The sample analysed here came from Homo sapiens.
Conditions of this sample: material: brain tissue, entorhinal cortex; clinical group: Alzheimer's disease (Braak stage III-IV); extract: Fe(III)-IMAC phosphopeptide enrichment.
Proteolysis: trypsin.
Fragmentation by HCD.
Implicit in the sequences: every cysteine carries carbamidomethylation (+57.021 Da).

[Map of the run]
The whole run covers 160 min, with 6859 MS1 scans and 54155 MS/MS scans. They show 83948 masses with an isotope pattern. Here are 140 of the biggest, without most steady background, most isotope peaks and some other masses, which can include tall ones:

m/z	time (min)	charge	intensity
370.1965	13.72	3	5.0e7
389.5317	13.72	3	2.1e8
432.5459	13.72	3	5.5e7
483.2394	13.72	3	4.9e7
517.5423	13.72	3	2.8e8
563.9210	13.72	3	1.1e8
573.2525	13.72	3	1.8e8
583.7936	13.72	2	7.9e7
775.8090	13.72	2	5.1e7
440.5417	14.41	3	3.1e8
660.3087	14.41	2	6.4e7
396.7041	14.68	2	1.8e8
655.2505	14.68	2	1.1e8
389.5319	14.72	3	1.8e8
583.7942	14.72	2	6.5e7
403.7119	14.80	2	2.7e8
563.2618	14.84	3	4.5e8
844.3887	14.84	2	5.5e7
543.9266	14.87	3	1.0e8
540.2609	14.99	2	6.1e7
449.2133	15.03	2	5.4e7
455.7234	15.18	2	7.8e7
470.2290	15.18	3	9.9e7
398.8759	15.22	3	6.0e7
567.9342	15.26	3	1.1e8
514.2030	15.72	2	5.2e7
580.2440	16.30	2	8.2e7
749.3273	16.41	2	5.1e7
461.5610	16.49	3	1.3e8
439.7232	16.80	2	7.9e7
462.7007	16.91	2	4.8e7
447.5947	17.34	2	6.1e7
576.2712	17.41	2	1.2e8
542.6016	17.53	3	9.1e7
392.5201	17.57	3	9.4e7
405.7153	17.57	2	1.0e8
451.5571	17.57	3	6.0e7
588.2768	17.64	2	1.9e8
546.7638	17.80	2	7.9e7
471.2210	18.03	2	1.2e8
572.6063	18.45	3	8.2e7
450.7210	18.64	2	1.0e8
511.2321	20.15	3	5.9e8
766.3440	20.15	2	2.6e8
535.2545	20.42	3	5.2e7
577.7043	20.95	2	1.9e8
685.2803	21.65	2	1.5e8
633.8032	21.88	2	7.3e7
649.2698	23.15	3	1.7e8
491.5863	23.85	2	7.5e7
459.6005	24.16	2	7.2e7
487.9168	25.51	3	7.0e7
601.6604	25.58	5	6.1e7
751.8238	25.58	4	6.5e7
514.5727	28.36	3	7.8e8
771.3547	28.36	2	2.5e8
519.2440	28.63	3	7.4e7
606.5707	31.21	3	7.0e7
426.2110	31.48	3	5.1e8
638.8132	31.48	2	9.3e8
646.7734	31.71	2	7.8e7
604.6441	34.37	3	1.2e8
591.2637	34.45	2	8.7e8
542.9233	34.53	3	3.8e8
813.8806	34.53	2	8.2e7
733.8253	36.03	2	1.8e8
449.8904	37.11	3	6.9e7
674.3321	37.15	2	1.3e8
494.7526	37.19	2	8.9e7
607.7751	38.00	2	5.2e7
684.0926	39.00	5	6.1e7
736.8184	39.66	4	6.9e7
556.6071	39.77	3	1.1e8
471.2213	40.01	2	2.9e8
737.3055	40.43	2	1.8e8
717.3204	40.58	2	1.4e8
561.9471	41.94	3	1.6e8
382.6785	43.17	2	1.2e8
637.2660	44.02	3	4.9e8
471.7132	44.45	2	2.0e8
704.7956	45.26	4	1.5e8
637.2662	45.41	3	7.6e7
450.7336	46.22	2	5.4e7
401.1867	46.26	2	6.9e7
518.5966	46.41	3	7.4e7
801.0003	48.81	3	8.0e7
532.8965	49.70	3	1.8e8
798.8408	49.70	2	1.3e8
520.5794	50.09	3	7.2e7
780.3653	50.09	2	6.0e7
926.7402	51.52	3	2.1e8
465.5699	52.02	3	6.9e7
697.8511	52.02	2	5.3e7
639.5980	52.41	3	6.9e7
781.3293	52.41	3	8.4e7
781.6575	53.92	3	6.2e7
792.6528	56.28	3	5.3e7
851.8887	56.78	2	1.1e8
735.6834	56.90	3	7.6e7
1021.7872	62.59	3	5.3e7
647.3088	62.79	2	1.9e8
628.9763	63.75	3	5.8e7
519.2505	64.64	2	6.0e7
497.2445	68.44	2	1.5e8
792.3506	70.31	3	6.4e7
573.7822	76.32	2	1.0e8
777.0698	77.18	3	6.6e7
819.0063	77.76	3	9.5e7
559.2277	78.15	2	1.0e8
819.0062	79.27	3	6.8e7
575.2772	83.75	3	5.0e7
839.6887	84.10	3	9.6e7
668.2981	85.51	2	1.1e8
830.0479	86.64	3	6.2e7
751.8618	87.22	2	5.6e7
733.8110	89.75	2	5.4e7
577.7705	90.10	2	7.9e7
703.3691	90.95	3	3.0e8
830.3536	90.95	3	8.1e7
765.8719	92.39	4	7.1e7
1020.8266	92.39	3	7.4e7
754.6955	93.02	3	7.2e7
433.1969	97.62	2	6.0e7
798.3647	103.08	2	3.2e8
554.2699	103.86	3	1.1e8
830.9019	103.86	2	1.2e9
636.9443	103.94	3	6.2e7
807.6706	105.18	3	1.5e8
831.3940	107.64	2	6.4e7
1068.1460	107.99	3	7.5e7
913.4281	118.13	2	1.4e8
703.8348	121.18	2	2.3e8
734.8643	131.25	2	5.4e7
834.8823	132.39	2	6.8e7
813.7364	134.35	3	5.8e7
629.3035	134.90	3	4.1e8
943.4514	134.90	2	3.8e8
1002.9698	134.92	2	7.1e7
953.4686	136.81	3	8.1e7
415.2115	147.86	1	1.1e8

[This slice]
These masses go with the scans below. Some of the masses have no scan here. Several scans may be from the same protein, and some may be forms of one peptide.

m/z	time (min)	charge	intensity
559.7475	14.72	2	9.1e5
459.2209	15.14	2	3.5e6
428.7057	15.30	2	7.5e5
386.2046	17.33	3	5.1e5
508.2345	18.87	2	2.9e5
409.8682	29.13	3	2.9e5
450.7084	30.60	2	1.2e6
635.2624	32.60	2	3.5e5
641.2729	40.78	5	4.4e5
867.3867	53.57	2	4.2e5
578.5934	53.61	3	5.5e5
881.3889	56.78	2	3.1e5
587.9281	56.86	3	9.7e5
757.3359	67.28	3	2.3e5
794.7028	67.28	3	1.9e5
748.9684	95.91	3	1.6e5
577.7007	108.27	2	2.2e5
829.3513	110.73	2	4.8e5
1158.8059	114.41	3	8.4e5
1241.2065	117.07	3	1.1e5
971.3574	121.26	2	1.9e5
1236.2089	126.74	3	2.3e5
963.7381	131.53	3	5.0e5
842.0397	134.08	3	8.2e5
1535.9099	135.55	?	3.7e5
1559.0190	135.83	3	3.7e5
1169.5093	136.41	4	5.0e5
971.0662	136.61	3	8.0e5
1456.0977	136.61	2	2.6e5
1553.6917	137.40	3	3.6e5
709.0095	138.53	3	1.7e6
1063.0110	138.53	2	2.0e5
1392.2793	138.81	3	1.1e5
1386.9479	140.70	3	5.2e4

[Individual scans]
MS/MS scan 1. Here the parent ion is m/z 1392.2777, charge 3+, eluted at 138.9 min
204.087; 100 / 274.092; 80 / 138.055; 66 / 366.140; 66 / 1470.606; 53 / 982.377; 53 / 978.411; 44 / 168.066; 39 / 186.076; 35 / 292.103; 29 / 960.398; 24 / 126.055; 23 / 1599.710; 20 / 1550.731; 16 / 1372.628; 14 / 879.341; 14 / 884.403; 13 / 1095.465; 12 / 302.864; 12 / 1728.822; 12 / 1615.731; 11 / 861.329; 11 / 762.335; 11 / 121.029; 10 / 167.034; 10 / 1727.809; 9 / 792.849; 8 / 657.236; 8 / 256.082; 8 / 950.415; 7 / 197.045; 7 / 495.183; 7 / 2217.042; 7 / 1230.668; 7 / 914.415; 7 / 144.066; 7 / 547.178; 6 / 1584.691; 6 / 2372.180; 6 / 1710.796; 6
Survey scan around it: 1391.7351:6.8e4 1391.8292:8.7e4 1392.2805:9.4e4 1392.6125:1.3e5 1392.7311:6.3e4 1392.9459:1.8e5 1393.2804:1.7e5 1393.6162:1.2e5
Interpreted peaks:
y4-NH3	495.18
b8-H2O	861.33
b8	879.34
y8-H3PO4	884.40
b9-CH4SO	914.42
a9	950.42
b9-H2O	960.40
b9	978.41
y8	982.38
y9	1095.47
y12-H3PO4	1372.63
y12	1470.61
b15-CH4SO	1599.71
Possible identities:
* SESGEEM(ox)LVPFQDTPVEVEQNTELPDYLPEDES(ph)PTK - low, 55%
From: Armadillo repeat-containing protein 1 (ARMC1, Q9NVT9), if the peptide is right

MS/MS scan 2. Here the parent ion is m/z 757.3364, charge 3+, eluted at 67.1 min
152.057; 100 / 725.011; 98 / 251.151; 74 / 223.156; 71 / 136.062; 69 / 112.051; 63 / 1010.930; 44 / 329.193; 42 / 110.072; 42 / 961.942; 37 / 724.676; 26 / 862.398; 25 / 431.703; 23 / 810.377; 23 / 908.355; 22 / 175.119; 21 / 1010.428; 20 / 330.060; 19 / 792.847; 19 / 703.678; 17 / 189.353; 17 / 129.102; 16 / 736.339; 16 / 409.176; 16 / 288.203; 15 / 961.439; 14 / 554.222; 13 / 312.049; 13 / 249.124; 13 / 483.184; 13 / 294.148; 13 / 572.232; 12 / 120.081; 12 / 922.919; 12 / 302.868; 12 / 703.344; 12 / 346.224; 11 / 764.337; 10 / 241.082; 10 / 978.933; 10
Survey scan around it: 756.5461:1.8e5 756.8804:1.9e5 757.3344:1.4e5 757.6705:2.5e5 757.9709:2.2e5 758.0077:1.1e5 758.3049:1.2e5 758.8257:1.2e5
Interpreted peaks:
imm(H)	110.07
y1	175.12
a2	223.16
b2	251.15
y3	329.19
b3-H2O	346.22
precursor-H3PO4³⁺	724.68
y8-H3PO4	810.38
y8	908.36
y19-H3PO4²⁺	961.44
y19²⁺	1010.43
b19-H2O²⁺	1010.93
Possible identities:
* HILDGGSGVIM(ox)EHPGEES(ph)PGR - low, 60%
From: Protein FAM171B (FAM171B, Q6P995), if the peptide is right

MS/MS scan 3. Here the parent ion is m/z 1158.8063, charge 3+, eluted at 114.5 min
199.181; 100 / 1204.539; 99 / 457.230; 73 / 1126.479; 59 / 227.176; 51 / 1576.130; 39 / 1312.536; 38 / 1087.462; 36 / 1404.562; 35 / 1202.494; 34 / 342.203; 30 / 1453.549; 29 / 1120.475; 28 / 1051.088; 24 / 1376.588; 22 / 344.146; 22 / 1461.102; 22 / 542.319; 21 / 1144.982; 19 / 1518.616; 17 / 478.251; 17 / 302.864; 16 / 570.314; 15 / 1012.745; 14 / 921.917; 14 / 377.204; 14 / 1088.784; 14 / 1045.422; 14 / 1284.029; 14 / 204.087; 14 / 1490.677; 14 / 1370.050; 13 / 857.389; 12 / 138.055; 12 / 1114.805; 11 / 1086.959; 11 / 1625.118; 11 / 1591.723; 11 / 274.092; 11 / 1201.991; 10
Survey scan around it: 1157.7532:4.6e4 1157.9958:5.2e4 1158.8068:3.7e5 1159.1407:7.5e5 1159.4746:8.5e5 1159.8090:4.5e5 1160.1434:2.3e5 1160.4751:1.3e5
Interpreted peaks: no ion series assigned
Possible identities: unknown

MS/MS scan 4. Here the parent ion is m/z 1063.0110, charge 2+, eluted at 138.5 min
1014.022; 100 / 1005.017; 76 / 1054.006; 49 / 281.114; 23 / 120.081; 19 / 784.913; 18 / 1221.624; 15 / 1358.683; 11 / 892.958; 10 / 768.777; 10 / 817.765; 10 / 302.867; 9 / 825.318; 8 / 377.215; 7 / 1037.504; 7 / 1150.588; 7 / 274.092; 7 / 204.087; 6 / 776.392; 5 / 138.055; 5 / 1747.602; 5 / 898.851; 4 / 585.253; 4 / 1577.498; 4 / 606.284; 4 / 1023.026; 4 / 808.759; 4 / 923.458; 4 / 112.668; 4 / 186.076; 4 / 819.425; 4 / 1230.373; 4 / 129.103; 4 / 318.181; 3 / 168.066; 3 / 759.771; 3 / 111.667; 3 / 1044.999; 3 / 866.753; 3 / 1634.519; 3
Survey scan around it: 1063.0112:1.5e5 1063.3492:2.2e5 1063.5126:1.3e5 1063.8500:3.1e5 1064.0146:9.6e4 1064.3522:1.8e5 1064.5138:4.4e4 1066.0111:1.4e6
Interpreted peaks:
imm(F)	120.08
internal-FGI	318.18
y3	377.22
y6	606.28
y8	776.39
y15²⁺	784.91
y16-H3PO4²⁺	819.43
y17-H3PO4²⁺	892.96
y9	923.46
precursor-H3PO4²⁺	1014.02
y10	1037.50
precursor-H2O²⁺	1054.01
y11	1150.59
y12	1221.62
y13	1358.68
Possible identities:
* ELFS(ph)PLHALNFGIGGDTTR - very high, 99%
From: Platelet-activating factor acetylhydrolase IB subunit alpha2 (PAFAH1B2, P68402)

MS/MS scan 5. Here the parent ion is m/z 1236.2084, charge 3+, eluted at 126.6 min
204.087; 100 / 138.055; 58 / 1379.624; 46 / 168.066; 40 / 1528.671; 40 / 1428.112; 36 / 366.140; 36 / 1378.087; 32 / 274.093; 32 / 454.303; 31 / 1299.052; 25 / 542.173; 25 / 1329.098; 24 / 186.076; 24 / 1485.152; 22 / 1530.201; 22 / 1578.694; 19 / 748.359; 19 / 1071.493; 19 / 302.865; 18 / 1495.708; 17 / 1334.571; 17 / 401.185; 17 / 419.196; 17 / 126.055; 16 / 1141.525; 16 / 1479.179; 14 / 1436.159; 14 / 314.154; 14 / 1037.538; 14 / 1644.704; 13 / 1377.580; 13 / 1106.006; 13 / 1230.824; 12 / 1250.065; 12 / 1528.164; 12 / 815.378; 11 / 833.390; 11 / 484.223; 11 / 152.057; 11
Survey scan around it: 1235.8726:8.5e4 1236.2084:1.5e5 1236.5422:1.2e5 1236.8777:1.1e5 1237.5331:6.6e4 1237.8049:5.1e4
Interpreted peaks:
b3-H2O	314.15
b4-H2O	401.19
b4	419.20
y4	454.30
y14²⁺	748.36
b8-H2O	833.39
y20²⁺	1071.49
y21-H3PO4²⁺	1106.01
y22-H3PO4²⁺	1141.53
y26²⁺	1377.58
y26²⁺ 13C	1378.09
b14-H2O	1379.62
y27²⁺	1428.11
y29-H3PO4²⁺	1479.18
y14	1495.71
y29²⁺	1528.16
y29²⁺ 13C	1528.67
y30²⁺	1578.69
Possible identities:
* MSLSMTSITSASEAS(ph)PEHGPEPGPEDSVEACPPIK with an M+1 precursor - high, 90%
From: Amyloid-beta A4 precursor protein-binding family A member 2 (APBA2, Q99767)

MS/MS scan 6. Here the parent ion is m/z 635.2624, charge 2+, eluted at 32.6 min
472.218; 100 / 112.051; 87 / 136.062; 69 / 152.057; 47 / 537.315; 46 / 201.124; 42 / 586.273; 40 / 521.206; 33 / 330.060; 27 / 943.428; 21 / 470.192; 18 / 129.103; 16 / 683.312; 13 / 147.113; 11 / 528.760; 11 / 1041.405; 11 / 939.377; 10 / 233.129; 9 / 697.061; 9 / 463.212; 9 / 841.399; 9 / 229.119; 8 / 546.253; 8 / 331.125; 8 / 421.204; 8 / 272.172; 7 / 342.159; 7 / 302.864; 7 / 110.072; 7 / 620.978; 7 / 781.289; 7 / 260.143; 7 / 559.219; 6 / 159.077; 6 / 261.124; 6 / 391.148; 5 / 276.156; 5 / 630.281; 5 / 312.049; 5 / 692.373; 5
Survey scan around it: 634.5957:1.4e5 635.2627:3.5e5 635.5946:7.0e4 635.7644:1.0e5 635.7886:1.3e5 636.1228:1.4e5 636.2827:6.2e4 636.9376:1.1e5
Interpreted peaks:
imm(H)	110.07
y1-H2O	129.10
y1	147.11
a2	201.12
b2	229.12
internal-PY-CO	233.13
internal-PY	261.12
y2	276.16
internal-NSE	331.13
y6-H3PO4²⁺	342.16
y6²⁺	391.15
y8-H3PO4²⁺	472.22
y8²⁺	521.21
y9-H3PO4²⁺	528.76
y5-H3PO4	546.25
precursor-H3PO4²⁺	586.27
y6-H3PO4	683.31
y6	781.29
y8-H3PO4	943.43
y8	1041.41
Possible identities:
* DLPYHS(ph)NSEK - low, 55%
* DLPYHSNS(ph)EK - low, 40%
The fragments leave the site open.
From: Immunoglobulin-like domain-containing receptor 2 (ILDR2, Q71H61)

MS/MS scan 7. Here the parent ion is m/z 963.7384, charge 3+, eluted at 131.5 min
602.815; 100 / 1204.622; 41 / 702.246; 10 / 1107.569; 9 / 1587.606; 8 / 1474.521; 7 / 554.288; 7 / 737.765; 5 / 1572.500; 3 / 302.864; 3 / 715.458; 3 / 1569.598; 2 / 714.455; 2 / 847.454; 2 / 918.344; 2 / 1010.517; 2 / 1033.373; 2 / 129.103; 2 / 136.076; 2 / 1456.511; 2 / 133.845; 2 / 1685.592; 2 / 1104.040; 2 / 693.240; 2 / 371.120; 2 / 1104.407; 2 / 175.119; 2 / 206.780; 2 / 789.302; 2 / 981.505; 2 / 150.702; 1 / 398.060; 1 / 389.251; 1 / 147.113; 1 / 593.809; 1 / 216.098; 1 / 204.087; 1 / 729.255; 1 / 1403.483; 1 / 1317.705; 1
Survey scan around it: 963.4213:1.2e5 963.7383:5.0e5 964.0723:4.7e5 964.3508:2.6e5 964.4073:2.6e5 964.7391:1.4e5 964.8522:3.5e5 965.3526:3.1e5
Interpreted peaks:
imm(Y)	136.08
y1	175.12
b3	216.10
y3	389.25
internal-S(ph)DD	398.06
y9²⁺	554.29
y10-H2O²⁺	593.81
y10²⁺	602.82
b8	789.30
y7	847.45
b9	918.34
y8	1010.52
b10	1033.37
b11	1104.41
y9	1107.57
y10	1204.62
y11	1317.71
b14-H3PO4	1403.48
b15-H3PO4	1474.52
b15	1572.50
b16-H3PO4	1587.61
b16	1685.59
Possible identities:
* AGSSQDDQEDAS(ph)DDALPPYSELELTR - very high, 99%
From: Immunoglobulin-like domain-containing receptor 2 (ILDR2, Q71H61)

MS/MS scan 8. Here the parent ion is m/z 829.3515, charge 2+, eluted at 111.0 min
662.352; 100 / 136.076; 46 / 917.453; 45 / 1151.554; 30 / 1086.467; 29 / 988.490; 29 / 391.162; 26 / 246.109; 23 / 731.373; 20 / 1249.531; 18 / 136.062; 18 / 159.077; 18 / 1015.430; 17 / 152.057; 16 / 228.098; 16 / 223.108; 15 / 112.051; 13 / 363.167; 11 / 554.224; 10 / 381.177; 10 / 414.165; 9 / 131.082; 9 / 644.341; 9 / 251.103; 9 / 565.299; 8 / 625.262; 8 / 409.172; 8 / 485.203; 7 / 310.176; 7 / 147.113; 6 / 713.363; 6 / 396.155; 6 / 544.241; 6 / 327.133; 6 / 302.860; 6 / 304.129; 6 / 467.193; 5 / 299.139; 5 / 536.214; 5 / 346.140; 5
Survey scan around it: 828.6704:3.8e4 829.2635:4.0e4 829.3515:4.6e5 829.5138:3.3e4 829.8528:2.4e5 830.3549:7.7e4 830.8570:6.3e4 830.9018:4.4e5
Interpreted peaks:
a2	131.08
imm(Y)	136.08
y1	147.11
b2	159.08
internal-SY-CO	223.11
b3-H2O	228.10
b3	246.11
internal-SY	251.10
internal-YY-CO	299.14
y2	310.18
internal-YY	327.13
a4	381.18
b4-H2O	391.16
internal-SYY-H2O	396.16
b4	409.17
internal-SYY	414.17
internal-ASYY	485.20
b5-H2O	554.22
y5	565.30
y10²⁺	625.26
y6-H2O	644.34
y6	662.35
y7-H3PO4	731.37
y8-H3PO4	917.45
y9-H3PO4	988.49
y8	1015.43
y9	1086.47
y10-H3PO4	1151.55
y10	1249.53
Possible identities:
* SASYYAWS(ph)PPGTYK - very high, 99%
From: Immunoglobulin-like domain-containing receptor 2 (ILDR2, Q71H61)

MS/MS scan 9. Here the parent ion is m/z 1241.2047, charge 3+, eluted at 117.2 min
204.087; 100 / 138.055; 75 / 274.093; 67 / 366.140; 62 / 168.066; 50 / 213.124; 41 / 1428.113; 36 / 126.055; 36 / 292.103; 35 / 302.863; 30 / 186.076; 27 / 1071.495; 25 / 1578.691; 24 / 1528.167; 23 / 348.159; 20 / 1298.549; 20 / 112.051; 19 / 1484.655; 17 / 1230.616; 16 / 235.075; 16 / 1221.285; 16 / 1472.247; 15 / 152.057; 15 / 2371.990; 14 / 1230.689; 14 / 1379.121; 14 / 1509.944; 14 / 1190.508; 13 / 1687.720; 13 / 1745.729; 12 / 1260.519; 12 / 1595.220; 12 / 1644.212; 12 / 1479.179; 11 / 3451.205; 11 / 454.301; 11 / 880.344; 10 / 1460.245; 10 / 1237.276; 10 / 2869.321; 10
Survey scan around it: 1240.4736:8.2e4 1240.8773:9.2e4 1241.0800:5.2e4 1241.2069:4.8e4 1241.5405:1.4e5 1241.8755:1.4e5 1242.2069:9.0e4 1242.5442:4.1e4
Interpreted peaks:
b2	235.08
b3	348.16
y4	454.30
y20²⁺	1071.50
y22²⁺	1190.51
y24²⁺	1298.55
y27-H3PO4²⁺	1379.12
y27²⁺	1428.11
y29-H3PO4²⁺	1479.18
y28²⁺	1484.66
y29²⁺	1528.17
y30²⁺	1578.69
y31-H3PO4²⁺	1595.22
y31²⁺	1644.21
y32²⁺	1687.72
Possible identities:
* M(ox)SLSMTSITSASEAS(ph)PEHGPEPGPEDSVEACPPIK - moderate, 80%
* M(ox)SLSMTSITSASEASPEHGPEPGPEDS(ph)VEACPPIK - very low, 5%
The fragments leave the site open.
From: Amyloid-beta A4 precursor protein-binding family A member 2 (APBA2, Q99767)

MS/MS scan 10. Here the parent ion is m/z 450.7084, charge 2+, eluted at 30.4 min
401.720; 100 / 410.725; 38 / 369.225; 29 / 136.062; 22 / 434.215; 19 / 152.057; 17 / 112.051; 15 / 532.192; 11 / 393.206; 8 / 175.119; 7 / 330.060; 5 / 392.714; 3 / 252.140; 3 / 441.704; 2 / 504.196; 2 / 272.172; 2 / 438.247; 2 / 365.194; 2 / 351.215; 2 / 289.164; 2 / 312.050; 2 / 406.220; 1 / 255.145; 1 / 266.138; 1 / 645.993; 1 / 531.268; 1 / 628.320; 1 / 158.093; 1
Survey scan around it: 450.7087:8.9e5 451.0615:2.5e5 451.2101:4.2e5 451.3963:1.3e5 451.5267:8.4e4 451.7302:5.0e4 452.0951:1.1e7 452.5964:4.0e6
Interpreted peaks:
y1-NH3	158.09
y1	175.12
y2-NH3	255.15
b5-H3PO4²⁺	266.14
y2	272.17
y3-H2O	351.22
b3	365.19
y3	369.23
precursor-H3PO4²⁺	401.72
b4-H3PO4	434.22
y4-H3PO4	438.25
precursor-H2O²⁺	441.70
a4	504.20
b5-H3PO4	531.27
b4	532.19
b6-H3PO4	628.32
Possible identities:
* (pyro)-QPRS(ph)PPR - very high, 99%
From: Myelin-associated oligodendrocyte basic protein (MOBP, Q13875)

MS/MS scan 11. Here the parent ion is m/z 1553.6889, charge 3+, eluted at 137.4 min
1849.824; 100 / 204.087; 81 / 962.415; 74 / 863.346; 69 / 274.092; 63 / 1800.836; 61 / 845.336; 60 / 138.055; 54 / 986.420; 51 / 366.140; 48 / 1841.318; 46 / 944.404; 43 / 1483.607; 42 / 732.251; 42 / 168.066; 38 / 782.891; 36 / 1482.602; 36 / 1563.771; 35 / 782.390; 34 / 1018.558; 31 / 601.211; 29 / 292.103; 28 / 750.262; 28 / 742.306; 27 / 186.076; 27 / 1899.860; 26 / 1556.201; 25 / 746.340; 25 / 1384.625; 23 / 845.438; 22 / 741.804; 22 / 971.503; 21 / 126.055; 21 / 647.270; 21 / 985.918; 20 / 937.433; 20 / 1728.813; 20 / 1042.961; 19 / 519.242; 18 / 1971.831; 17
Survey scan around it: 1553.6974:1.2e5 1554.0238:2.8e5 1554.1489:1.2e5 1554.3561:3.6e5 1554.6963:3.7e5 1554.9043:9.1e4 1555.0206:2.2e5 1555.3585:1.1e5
Interpreted peaks:
y4	519.24
b6-H2O	601.21
b7-H2O	732.25
y12²⁺	741.80
y12²⁺ 13C	742.31
b7	750.26
b8-H2O	845.34
y7	845.44
b8	863.35
b9-H2O	944.40
b9	962.42
y16²⁺	985.92
y12-H3PO4	1384.63
y12	1482.60
y12 13C	1483.61
Possible identities:
* SESGEEMLVPFQDTPVEVEQNTELPDYLPEDES(ph)PTKEQDK - low, 60%
From: Armadillo repeat-containing protein 1 (ARMC1, Q9NVT9), if the peptide is right

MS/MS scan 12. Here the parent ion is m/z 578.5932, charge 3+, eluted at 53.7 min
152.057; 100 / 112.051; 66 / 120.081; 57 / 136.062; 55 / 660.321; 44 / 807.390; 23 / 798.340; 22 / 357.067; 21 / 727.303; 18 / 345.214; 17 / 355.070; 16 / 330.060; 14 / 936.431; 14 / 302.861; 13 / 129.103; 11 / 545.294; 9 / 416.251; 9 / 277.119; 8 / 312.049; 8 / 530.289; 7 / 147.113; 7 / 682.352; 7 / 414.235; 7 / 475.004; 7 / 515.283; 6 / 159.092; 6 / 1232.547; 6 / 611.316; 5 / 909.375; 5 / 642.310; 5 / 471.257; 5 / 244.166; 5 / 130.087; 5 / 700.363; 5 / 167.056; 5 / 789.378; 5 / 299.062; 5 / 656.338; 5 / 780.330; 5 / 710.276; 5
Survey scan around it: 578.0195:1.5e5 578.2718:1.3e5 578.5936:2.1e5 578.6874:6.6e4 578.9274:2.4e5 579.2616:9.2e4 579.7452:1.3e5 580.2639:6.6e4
Interpreted peaks:
imm(F)	120.08
y1-H2O	129.10
y1-NH3	130.09
y1	147.11
b3²⁺	159.09
internal-FE	277.12
y3	345.21
y4-H3PO4	414.24
b4	416.25
y5-H3PO4	515.28
b5	545.29
b6-H2O	642.31
b6	660.32
y7-H3PO4	700.36
y6-NH3	710.28
y6	727.30
y7-H2O	780.33
b7-H2O	789.38
y7	798.34
b7	807.39
y8-H2O	909.38
b8	936.43
Possible identities:
* KSTVEDFEANTS(ph)PTK - high, 95%
From: Protein FAM171B (FAM171B, Q6P995)

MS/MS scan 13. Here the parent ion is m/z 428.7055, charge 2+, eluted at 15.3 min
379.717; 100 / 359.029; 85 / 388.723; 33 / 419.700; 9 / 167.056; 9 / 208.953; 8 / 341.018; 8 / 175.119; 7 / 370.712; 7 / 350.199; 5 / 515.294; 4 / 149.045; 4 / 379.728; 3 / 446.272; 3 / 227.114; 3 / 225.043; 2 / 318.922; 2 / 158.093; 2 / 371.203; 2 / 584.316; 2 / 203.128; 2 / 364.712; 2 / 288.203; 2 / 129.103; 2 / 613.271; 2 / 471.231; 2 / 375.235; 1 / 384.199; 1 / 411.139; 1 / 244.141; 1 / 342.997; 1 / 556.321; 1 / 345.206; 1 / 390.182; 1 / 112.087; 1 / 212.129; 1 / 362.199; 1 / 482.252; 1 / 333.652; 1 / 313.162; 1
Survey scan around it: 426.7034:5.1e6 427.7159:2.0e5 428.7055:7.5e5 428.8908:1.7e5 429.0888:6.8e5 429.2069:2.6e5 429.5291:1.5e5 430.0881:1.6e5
Interpreted peaks:
imm(R-NH3)	112.09
y1-NH3	158.09
y1	175.12
b2-NH3	227.11
b2	244.14
y2	288.20
b3-H3PO4	313.16
y3	375.24
precursor-H3PO4²⁺	379.72
b4-H3PO4	384.20
b3	411.14
precursor-H2O²⁺	419.70
y4	446.27
b5-H3PO4	471.23
y5-H3PO4	515.29
b6-H3PO4	584.32
y5	613.27
Possible identities:
* SRS(ph)ASLR - high, 90%
From: Serine/arginine-rich splicing factor 7 (SRSF7, Q16629)

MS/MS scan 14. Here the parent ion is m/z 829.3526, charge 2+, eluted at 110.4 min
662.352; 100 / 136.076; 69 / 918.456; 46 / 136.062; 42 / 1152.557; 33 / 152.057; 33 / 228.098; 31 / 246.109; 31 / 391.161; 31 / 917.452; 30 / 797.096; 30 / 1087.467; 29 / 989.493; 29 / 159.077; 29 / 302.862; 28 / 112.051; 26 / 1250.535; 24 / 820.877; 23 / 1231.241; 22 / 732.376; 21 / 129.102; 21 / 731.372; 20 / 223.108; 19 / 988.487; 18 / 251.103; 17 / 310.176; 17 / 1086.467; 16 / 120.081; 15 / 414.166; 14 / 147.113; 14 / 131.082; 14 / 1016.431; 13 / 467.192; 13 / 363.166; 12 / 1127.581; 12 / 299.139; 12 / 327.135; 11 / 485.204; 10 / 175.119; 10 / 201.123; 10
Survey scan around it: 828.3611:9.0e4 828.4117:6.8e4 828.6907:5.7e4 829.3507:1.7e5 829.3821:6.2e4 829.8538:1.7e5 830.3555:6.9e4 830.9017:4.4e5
Same precursor as scan 8. Shared peaks include scan 8's b2, b3, y1, y2, y6 and y9.
Interpreted peaks:
y1-H2O	129.10
a2	131.08
imm(Y)	136.08
y1	147.11
b2	159.08
internal-SY-CO	223.11
b3-H2O	228.10
b3	246.11
internal-SY	251.10
internal-YY-CO	299.14
y2	310.18
internal-YY	327.14
b4-H2O	391.16
internal-SYY	414.17
internal-ASYY	485.20
y6	662.35
y7-H3PO4	731.37
y8-H3PO4	917.45
y9-H3PO4	988.49
y9	1086.47
Possible identities:
* SASYYAWS(ph)PPGTYK - very high, 99%
From: Immunoglobulin-like domain-containing receptor 2 (ILDR2, Q71H61)

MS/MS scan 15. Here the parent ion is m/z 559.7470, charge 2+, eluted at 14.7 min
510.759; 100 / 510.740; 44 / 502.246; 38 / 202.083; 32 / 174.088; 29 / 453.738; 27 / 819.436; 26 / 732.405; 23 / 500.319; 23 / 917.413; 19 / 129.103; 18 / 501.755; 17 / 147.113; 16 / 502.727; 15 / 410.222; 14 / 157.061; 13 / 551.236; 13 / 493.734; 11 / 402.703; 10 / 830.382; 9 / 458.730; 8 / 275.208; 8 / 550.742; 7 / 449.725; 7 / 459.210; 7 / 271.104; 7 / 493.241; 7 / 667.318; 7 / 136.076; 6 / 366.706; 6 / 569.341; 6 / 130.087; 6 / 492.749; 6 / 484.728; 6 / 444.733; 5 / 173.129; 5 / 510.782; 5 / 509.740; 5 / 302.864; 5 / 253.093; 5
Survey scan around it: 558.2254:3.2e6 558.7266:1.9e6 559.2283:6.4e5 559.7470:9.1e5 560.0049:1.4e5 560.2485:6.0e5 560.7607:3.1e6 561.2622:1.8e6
Interpreted peaks:
y1-H2O	129.10
y1-NH3	130.09
imm(Y)	136.08
y1	147.11
a2	174.09
b2	202.08
b3-H2O	271.10
y2	275.21
y6-H3PO4²⁺	366.71
y7-H3PO4²⁺	410.22
y8-H3PO4²⁺	453.74
y7²⁺	459.21
y4	500.32
y8²⁺	502.73
precursor-H3PO4²⁺	510.76
precursor-H2O²⁺	550.74
precursor-NH3²⁺	551.24
y5-H3PO4	569.34
y5	667.32
y6-H3PO4	732.41
y7-H3PO4	819.44
y6	830.38
y7	917.41
Possible identities:
* NSSYS(ph)PQKK - very high, 99%
From: Protein FAM171B (FAM171B, Q6P995)

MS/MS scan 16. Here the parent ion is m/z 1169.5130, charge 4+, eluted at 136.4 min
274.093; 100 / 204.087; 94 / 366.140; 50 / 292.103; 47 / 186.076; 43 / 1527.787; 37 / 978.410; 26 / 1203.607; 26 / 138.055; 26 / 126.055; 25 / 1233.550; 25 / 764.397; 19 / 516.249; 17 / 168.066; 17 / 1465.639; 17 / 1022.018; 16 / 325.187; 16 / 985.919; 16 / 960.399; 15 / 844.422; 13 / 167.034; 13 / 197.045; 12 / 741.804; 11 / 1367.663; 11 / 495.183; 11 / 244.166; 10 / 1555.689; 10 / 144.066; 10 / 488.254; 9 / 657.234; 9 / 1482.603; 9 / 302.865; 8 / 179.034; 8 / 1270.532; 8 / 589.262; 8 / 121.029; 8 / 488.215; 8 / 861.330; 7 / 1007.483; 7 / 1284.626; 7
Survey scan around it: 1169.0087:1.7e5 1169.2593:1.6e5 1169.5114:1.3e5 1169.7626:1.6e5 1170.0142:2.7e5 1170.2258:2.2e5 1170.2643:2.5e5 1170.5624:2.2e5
Interpreted peaks:
y12²⁺	741.80
b8-H2O	861.33
b9-H2O	960.40
b9	978.41
y16²⁺	985.92
y12	1482.60
Possible identities:
* SESGEEM(ox)LVPFQDTPVEVEQNTELPDYLPEDES(ph)PTKEQDK - low, 50%
From: Armadillo repeat-containing protein 1 (ARMC1, Q9NVT9), if the peptide is right

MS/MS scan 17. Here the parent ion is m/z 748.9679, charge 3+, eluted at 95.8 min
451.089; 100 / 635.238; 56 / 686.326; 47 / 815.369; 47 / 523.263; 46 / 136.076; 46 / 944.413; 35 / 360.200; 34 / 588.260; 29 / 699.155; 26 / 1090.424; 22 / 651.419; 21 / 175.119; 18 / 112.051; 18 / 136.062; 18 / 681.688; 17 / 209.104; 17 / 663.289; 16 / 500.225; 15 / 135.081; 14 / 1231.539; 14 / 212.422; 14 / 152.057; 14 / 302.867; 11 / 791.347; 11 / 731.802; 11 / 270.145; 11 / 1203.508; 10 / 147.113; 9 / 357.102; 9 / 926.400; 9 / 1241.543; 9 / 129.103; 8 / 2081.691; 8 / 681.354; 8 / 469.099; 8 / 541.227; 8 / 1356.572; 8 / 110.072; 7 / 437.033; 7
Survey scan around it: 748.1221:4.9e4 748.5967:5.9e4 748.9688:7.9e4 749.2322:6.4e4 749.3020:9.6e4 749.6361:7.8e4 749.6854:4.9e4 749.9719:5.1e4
Interpreted peaks:
imm(H)	110.07
imm(Y)	136.08
y1	175.12
b2	209.10
y3	360.20
b5	500.23
y4	523.26
b6	663.29
y5	686.33
b7	791.35
y6	815.37
y7-H2O	926.40
y7	944.41
b10-H3PO4	1090.42
b11-H3PO4	1203.51
y10-H3PO4	1241.54
y11-H3PO4	1356.57
Possible identities:
* AHSGFYQDDS(ph)LEEYYGQR - very high, 99%
From: Immunoglobulin-like domain-containing receptor 2 (ILDR2, Q71H61)

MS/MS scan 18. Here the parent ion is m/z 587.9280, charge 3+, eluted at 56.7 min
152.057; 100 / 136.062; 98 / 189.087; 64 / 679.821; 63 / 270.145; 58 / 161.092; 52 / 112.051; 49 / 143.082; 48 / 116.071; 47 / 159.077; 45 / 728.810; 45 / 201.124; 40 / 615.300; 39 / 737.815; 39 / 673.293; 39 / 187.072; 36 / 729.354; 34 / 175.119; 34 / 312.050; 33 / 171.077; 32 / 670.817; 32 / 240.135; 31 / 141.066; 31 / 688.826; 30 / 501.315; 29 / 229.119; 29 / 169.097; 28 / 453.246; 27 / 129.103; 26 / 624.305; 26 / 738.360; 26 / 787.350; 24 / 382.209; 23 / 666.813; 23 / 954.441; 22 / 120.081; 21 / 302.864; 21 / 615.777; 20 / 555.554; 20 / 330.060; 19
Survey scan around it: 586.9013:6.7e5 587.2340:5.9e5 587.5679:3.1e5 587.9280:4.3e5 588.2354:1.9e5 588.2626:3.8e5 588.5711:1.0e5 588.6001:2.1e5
Interpreted peaks:
imm(F)	120.08
a2	161.09
b2-H2O	171.08
y1	175.12
b2	189.09
b3-H2O	270.15
y4	501.32
y10²⁺	615.78
y11-H3PO4²⁺	624.31
y11²⁺	673.29
y12-H3PO4²⁺	688.83
y12-H2O²⁺	728.81
y12²⁺	737.82
y13-H3PO4²⁺	738.36
y13²⁺	787.35
y8	954.44
Possible identities:
* STVEDFEANTS(ph)PTKR - high, 85%
* STVEDFEANT(ph)SPTKR - very low, 10%
The fragments leave the site open.
From: Protein FAM171B (FAM171B, Q6P995)

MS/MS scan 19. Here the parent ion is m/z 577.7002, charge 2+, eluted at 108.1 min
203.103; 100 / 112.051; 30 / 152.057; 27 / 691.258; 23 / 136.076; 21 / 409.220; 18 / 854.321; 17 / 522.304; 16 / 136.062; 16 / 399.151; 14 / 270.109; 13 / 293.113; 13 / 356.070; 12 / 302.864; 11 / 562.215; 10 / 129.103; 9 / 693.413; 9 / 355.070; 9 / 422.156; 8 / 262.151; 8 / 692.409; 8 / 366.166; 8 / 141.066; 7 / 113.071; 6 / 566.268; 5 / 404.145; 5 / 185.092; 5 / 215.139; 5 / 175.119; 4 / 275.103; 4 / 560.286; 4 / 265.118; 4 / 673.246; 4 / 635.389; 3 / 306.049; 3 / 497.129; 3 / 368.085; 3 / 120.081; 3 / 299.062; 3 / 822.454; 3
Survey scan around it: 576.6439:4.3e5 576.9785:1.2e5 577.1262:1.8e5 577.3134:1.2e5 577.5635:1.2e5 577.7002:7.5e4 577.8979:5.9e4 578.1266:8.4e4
Interpreted peaks:
imm(Y)	136.08
b2-H3PO4	141.07
y2-H2O	185.09
y2	203.10
internal-EY-CO	265.12
b3-H3PO4	270.11
internal-EY-H2O	275.10
internal-EY	293.11
y3	366.17
b3	368.09
b4-H3PO4	399.15
internal-EEY-H2O	404.15
internal-EEY	422.16
b4	497.13
b5-H3PO4	562.22
b6-H3PO4	691.26
b7-H3PO4	854.32
Possible identities:
* S(ph)AEEYEYPS - very high, 99%
From: Cholecystokinin (CCK, P06307)

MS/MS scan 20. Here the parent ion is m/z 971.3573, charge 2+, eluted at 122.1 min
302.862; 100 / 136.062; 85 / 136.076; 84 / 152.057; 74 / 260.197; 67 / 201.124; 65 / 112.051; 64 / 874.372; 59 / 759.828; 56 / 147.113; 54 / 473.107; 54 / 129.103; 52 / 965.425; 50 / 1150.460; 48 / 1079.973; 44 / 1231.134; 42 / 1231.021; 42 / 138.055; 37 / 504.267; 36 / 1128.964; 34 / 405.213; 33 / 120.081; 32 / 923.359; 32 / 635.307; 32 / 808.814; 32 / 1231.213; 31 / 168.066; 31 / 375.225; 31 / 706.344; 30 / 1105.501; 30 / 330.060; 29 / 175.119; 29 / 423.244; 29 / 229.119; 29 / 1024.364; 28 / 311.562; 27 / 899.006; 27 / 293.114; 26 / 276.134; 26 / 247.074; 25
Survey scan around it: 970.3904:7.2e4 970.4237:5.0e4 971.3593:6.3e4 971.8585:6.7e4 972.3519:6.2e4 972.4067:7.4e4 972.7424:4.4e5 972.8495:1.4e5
Interpreted peaks: no ion series assigned
Possible identities: no confident match

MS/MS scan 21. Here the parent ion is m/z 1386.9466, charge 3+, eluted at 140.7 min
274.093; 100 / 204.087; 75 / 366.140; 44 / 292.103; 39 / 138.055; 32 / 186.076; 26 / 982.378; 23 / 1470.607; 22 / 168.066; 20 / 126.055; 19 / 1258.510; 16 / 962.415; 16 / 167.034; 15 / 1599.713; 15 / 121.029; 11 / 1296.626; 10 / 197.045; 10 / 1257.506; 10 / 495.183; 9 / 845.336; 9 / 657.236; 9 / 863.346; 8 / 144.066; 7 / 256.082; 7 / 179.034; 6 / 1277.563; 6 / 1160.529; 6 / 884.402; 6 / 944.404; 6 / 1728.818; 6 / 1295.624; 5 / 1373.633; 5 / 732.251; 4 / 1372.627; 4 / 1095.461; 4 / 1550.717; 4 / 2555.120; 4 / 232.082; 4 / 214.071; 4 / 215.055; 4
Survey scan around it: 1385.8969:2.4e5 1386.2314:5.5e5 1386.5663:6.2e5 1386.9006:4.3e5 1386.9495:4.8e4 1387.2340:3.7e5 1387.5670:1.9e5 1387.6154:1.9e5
Interpreted peaks:
y4-NH3	495.18
b7-H2O	732.25
b8-H2O	845.34
b8	863.35
y8-H3PO4	884.40
b9-H2O	944.40
b9	962.42
y8	982.38
y9	1095.46
y12-H3PO4	1372.63
y12-H3PO4 13C	1373.63
y12	1470.61
Possible identities:
* SESGEEMLVPFQDTPVEVEQNTELPDYLPEDES(ph)PTK - low, 55%
* SESGEEMLVPFQDTPVEVEQNTELPDYLPEDESPT(ph)K - very low, 5%
The fragments leave the site open.
From: Armadillo repeat-containing protein 1 (ARMC1, Q9NVT9), if the peptide is right

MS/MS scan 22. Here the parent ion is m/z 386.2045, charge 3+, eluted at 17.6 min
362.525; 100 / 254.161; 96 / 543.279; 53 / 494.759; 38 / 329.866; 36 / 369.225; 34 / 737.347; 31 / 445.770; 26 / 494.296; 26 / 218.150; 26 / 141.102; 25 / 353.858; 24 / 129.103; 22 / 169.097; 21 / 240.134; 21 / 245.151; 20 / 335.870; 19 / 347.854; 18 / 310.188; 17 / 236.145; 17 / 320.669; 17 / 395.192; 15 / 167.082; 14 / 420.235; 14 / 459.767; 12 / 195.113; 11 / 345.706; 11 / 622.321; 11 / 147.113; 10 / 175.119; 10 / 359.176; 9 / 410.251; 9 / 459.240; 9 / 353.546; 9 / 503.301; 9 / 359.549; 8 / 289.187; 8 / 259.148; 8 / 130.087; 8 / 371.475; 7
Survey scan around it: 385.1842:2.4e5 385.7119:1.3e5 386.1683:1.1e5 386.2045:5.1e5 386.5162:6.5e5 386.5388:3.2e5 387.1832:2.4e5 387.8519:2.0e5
Interpreted peaks:
a2	141.10
b2	169.10
y1	175.12
b3	240.13
y2-H2O	254.16
b7-H3PO4²⁺	345.71
precursor-H3PO4³⁺	353.55
y9³⁺	362.53
y3	369.23
y6²⁺	395.19
y7-H3PO4²⁺	410.25
y8-H3PO4²⁺	445.77
y7²⁺	459.24
y9-H3PO4²⁺	494.30
y8²⁺	494.76
Possible identities:
* APAKPRS(ph)PPR - very high, 99%
From: Myelin-associated oligodendrocyte basic protein (MOBP, Q13875)

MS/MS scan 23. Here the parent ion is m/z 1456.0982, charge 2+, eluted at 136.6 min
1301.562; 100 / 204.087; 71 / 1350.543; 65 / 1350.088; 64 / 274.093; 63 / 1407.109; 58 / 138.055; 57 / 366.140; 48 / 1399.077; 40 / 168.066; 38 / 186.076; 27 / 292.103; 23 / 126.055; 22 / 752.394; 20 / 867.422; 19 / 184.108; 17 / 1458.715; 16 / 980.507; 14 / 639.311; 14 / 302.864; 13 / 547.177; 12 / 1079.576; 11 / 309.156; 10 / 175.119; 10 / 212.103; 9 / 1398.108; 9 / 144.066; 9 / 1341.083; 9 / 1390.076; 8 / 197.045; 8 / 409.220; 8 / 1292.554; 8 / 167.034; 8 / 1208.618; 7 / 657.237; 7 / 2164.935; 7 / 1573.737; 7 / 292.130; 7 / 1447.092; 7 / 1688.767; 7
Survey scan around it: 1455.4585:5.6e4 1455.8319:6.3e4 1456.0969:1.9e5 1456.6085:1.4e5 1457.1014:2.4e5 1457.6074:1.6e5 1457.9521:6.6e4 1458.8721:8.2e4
Interpreted peaks:
y1	175.12
a2	184.11
b2	212.10
b3-NH3	292.13
b3	309.16
y3	409.22
y5	639.31
y6	752.39
y7	867.42
y8	980.51
y9	1079.58
y10	1208.62
y22-H3PO4²⁺	1301.56
y23-H3PO4²⁺	1350.09
y22²⁺	1350.54
y23-H2O²⁺	1390.08
y23²⁺	1399.08
precursor-H3PO4²⁺	1407.11
precursor-H2O²⁺	1447.09
y12	1458.72
y13	1573.74
y14	1688.77
y18-H3PO4	2164.94
Possible identities:
* NPPPQDYES(ph)DDDSYEVLDLTEYAR - very high, 98%
From: FUN14 domain-containing protein 1 (FUNDC1, Q8IVP5)

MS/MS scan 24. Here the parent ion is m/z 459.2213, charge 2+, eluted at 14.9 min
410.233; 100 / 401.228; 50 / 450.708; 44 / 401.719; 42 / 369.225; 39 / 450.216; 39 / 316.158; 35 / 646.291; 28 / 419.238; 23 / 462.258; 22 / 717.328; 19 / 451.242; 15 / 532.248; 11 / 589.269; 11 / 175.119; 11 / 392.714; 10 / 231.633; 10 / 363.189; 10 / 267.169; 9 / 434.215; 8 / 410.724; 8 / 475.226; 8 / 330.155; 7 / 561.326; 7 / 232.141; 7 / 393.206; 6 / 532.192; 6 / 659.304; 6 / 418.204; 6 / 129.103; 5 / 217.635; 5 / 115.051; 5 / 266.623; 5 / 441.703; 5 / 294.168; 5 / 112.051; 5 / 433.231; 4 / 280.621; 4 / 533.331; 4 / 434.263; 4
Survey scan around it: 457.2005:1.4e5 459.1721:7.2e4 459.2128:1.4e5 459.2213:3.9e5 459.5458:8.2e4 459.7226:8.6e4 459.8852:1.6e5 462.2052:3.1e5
Interpreted peaks:
y1	175.12
y3	369.23
precursor-H3PO4²⁺	410.23
precursor-H2O²⁺	450.22
precursor-NH3²⁺	450.71
b4-H3PO4	451.24
b4-NH3	532.19
Possible identities:
* QPRS(ph)PPR - moderate, 80%
From: Myelin-associated oligodendrocyte basic protein (MOBP, Q13875), if the peptide is right

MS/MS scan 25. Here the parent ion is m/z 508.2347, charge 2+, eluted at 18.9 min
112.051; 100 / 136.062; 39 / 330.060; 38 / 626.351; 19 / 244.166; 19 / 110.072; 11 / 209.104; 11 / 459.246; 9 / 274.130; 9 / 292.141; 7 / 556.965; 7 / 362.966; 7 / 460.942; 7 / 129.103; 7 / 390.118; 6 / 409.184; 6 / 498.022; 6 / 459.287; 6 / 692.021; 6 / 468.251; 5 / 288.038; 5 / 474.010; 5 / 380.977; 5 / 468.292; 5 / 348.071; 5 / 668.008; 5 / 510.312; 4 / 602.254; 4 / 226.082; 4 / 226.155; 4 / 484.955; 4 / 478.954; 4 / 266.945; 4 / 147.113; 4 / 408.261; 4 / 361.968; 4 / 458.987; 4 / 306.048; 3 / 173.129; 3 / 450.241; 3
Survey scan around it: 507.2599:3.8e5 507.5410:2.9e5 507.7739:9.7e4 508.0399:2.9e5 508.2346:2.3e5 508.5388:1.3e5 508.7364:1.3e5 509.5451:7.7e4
Interpreted peaks:
imm(H)	110.07
y1-H2O	129.10
y1	147.11
b2	209.10
y2-H2O	226.16
y2	244.17
b3-H3PO4	292.14
b3	390.12
precursor-H3PO4²⁺	459.25
y6	626.35
Possible identities:
* HAT(ph)PPSTPK - very high, 99%
From: VPS10 domain-containing receptor SorCS1 (SORCS1, Q8WY21)

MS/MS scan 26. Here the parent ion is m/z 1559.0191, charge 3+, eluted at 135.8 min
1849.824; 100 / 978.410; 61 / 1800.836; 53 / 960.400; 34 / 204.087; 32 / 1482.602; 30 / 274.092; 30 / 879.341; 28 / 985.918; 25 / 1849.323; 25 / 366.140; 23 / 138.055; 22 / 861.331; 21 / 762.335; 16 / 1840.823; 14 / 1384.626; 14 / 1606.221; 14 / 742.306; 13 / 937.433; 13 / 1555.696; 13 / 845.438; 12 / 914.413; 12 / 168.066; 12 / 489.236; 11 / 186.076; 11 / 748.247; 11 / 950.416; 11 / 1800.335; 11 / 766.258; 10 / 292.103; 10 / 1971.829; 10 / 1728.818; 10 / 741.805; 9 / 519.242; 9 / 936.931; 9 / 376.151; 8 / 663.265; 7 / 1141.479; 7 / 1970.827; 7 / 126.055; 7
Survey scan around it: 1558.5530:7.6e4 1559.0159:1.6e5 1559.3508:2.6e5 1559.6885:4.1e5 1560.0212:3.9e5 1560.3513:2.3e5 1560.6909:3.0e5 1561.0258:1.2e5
Interpreted peaks:
internal-PDY	376.15
internal-EM(ox)LV	489.24
y4	519.24
y12²⁺	741.81
y12²⁺ 13C	742.31
b7-H2O	748.25
b7	766.26
y7	845.44
b8-H2O	861.33
b8	879.34
b9-CH4SO	914.41
y16-H3PO4²⁺	936.93
y16-H3PO4²⁺ 13C	937.43
a9	950.42
b9-H2O	960.40
b9	978.41
y16²⁺	985.92
y9	1141.48
y12-H3PO4	1384.63
y12	1482.60
y31-H3PO4²⁺	1800.34
y31-NH3²⁺	1840.82
y31²⁺	1849.32
y31²⁺ 13C	1849.82
y16	1970.83
y16 13C	1971.83
Possible identities:
* SESGEEM(ox)LVPFQDTPVEVEQNTELPDYLPEDES(ph)PTKEQDK - low, 60%
From: Armadillo repeat-containing protein 1 (ARMC1, Q9NVT9), if the peptide is right

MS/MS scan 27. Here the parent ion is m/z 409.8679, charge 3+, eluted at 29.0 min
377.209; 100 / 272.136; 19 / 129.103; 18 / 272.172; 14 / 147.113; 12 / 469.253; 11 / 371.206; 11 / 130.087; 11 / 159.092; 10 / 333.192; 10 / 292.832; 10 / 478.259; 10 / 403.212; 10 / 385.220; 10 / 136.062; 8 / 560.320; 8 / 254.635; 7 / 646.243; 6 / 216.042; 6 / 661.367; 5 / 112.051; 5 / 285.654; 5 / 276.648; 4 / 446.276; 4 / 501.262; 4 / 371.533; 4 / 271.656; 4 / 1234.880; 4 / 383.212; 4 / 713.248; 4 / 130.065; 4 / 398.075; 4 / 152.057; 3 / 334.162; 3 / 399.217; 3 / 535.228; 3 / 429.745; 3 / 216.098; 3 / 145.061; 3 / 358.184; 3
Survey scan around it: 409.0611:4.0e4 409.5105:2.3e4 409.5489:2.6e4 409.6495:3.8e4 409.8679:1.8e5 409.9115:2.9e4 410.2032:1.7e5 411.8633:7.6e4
Interpreted peaks:
y1-H2O	129.10
y1-NH3	130.09
y1	147.11
imm(W)	159.09
internal-TN	216.10
b2	272.14
b5-H3PO4²⁺	285.65
y2	333.19
precursor-H3PO4³⁺	377.21
b7-H3PO4²⁺	399.22
y7-H3PO4²⁺	429.75
y3	446.28
b4-H3PO4	469.25
y4	560.32
y5	661.37
Possible identities:
* RDS(ph)KTNIWK - very high, 98%
From: Protein FAM171B (FAM171B, Q6P995)

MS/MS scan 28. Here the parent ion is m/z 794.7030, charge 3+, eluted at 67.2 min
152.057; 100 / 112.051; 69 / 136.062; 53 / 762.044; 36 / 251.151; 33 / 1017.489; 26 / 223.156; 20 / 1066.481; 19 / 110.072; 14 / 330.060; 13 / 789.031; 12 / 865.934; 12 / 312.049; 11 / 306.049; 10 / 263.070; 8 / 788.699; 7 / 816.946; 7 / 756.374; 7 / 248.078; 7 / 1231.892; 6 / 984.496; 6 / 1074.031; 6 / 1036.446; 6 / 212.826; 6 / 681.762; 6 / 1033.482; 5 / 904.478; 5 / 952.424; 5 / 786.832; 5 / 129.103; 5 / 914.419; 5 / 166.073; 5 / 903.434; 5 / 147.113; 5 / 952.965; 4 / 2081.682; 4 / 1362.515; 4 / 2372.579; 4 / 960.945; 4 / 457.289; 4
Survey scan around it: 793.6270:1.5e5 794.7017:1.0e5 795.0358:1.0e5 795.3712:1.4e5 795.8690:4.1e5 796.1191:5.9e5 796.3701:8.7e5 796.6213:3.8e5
Interpreted peaks:
imm(H)	110.07
y1-H2O	129.10
y1	147.11
a2	223.16
b2	251.15
y4	457.29
precursor-H3PO4³⁺	762.04
precursor-H2O³⁺	788.70
precursor-NH3³⁺	789.03
y18-H3PO4²⁺	903.43
b18-H3PO4²⁺	914.42
y18²⁺	952.42
y19-H3PO4²⁺	960.95
y20-H3PO4²⁺	1017.49
y9	1036.45
y20²⁺	1066.48
y21-H3PO4²⁺	1074.03
Possible identities:
* HILDGGSGVIMEHPGEES(ph)PGRK - high, 90%
From: Protein FAM171B (FAM171B, Q6P995)

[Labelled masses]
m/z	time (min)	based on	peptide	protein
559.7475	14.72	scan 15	NSSYS(ph)PQKK	FAM171B
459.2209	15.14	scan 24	QPRS(ph)PPR (uncertain)	MOBP, if the peptide is right
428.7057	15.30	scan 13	SRS(ph)ASLR	SRSF7
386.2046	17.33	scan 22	APAKPRS(ph)PPR	MOBP
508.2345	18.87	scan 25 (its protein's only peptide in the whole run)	HAT(ph)PPSTPK	SORCS1 (rests on one peptide)
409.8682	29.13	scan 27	RDS(ph)KTNIWK	FAM171B
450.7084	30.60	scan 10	(pyro)-QPRS(ph)PPR	MOBP
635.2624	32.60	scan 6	DLPYHS(ph)NSEK (site uncertain)	ILDR2
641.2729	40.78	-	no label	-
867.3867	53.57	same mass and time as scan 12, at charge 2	KSTVEDFEANTS(ph)PTK	FAM171B
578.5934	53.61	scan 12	KSTVEDFEANTS(ph)PTK	FAM171B
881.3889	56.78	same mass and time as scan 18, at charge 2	STVEDFEANTS(ph)PTKR (site uncertain)	FAM171B
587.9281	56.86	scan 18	STVEDFEANTS(ph)PTKR (site uncertain)	FAM171B
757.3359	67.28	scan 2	HILDGGSGVIM(ox)EHPGEES(ph)PGR (uncertain)	FAM171B, if the peptide is right
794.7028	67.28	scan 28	HILDGGSGVIMEHPGEES(ph)PGRK	FAM171B
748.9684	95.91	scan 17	AHSGFYQDDS(ph)LEEYYGQR	ILDR2
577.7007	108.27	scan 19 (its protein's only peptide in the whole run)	S(ph)AEEYEYPS	CCK (rests on one peptide)
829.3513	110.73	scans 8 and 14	SASYYAWS(ph)PPGTYK	ILDR2
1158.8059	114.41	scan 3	no label	-
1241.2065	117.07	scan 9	M(ox)SLSMTSITSASEAS(ph)PEHGPEPGPEDSVEACPPIK (site uncertain)	APBA2
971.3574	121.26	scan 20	no label	-
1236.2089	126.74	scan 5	MSLSMTSITSASEAS(ph)PEHGPEPGPEDSVEACPPIK with an M+1 precursor	APBA2
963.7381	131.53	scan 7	AGSSQDDQEDAS(ph)DDALPPYSELELTR	ILDR2
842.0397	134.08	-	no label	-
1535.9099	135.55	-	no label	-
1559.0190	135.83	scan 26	SESGEEM(ox)LVPFQDTPVEVEQNTELPDYLPEDES(ph)PTKEQDK (uncertain)	ARMC1, if the peptide is right
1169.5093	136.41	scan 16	SESGEEM(ox)LVPFQDTPVEVEQNTELPDYLPEDES(ph)PTKEQDK (uncertain)	ARMC1, if the peptide is right
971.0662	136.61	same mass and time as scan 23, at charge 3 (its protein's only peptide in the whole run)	NPPPQDYES(ph)DDDSYEVLDLTEYAR	FUNDC1 (rests on one peptide)
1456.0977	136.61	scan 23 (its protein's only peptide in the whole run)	NPPPQDYES(ph)DDDSYEVLDLTEYAR	FUNDC1 (rests on one peptide)
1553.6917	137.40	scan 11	SESGEEMLVPFQDTPVEVEQNTELPDYLPEDES(ph)PTKEQDK (uncertain)	ARMC1, if the peptide is right
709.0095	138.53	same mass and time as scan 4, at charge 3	ELFS(ph)PLHALNFGIGGDTTR	PAFAH1B2
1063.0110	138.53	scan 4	ELFS(ph)PLHALNFGIGGDTTR	PAFAH1B2
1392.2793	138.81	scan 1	SESGEEM(ox)LVPFQDTPVEVEQNTELPDYLPEDES(ph)PTK (uncertain)	ARMC1, if the peptide is right
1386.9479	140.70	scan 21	SESGEEMLVPFQDTPVEVEQNTELPDYLPEDES(ph)PTK (uncertain)	ARMC1, if the peptide is right

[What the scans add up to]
- Scans 6, 7, 8, 14 and 17: 4 peptides of Immunoglobulin-like domain-containing receptor 2 (ILDR2, Q71H61). These scans cover residues 464-481, 562-601 and 609-618 of its 639 residues.
- Scans 10 and 22: 2 peptides of Myelin-associated oligodendrocyte basic protein (MOBP, Q13875). These scans cover residues 93-102 and 106-112 of its 183 residues. Scan 24 may belong here too.
- Scans 12, 15, 18, 27 and 28: 5 peptides of Protein FAM171B (FAM171B, Q6P995). These scans cover residues 432-440, 762-798 and 807-815 of its 826 residues. Scan 2 may belong here too.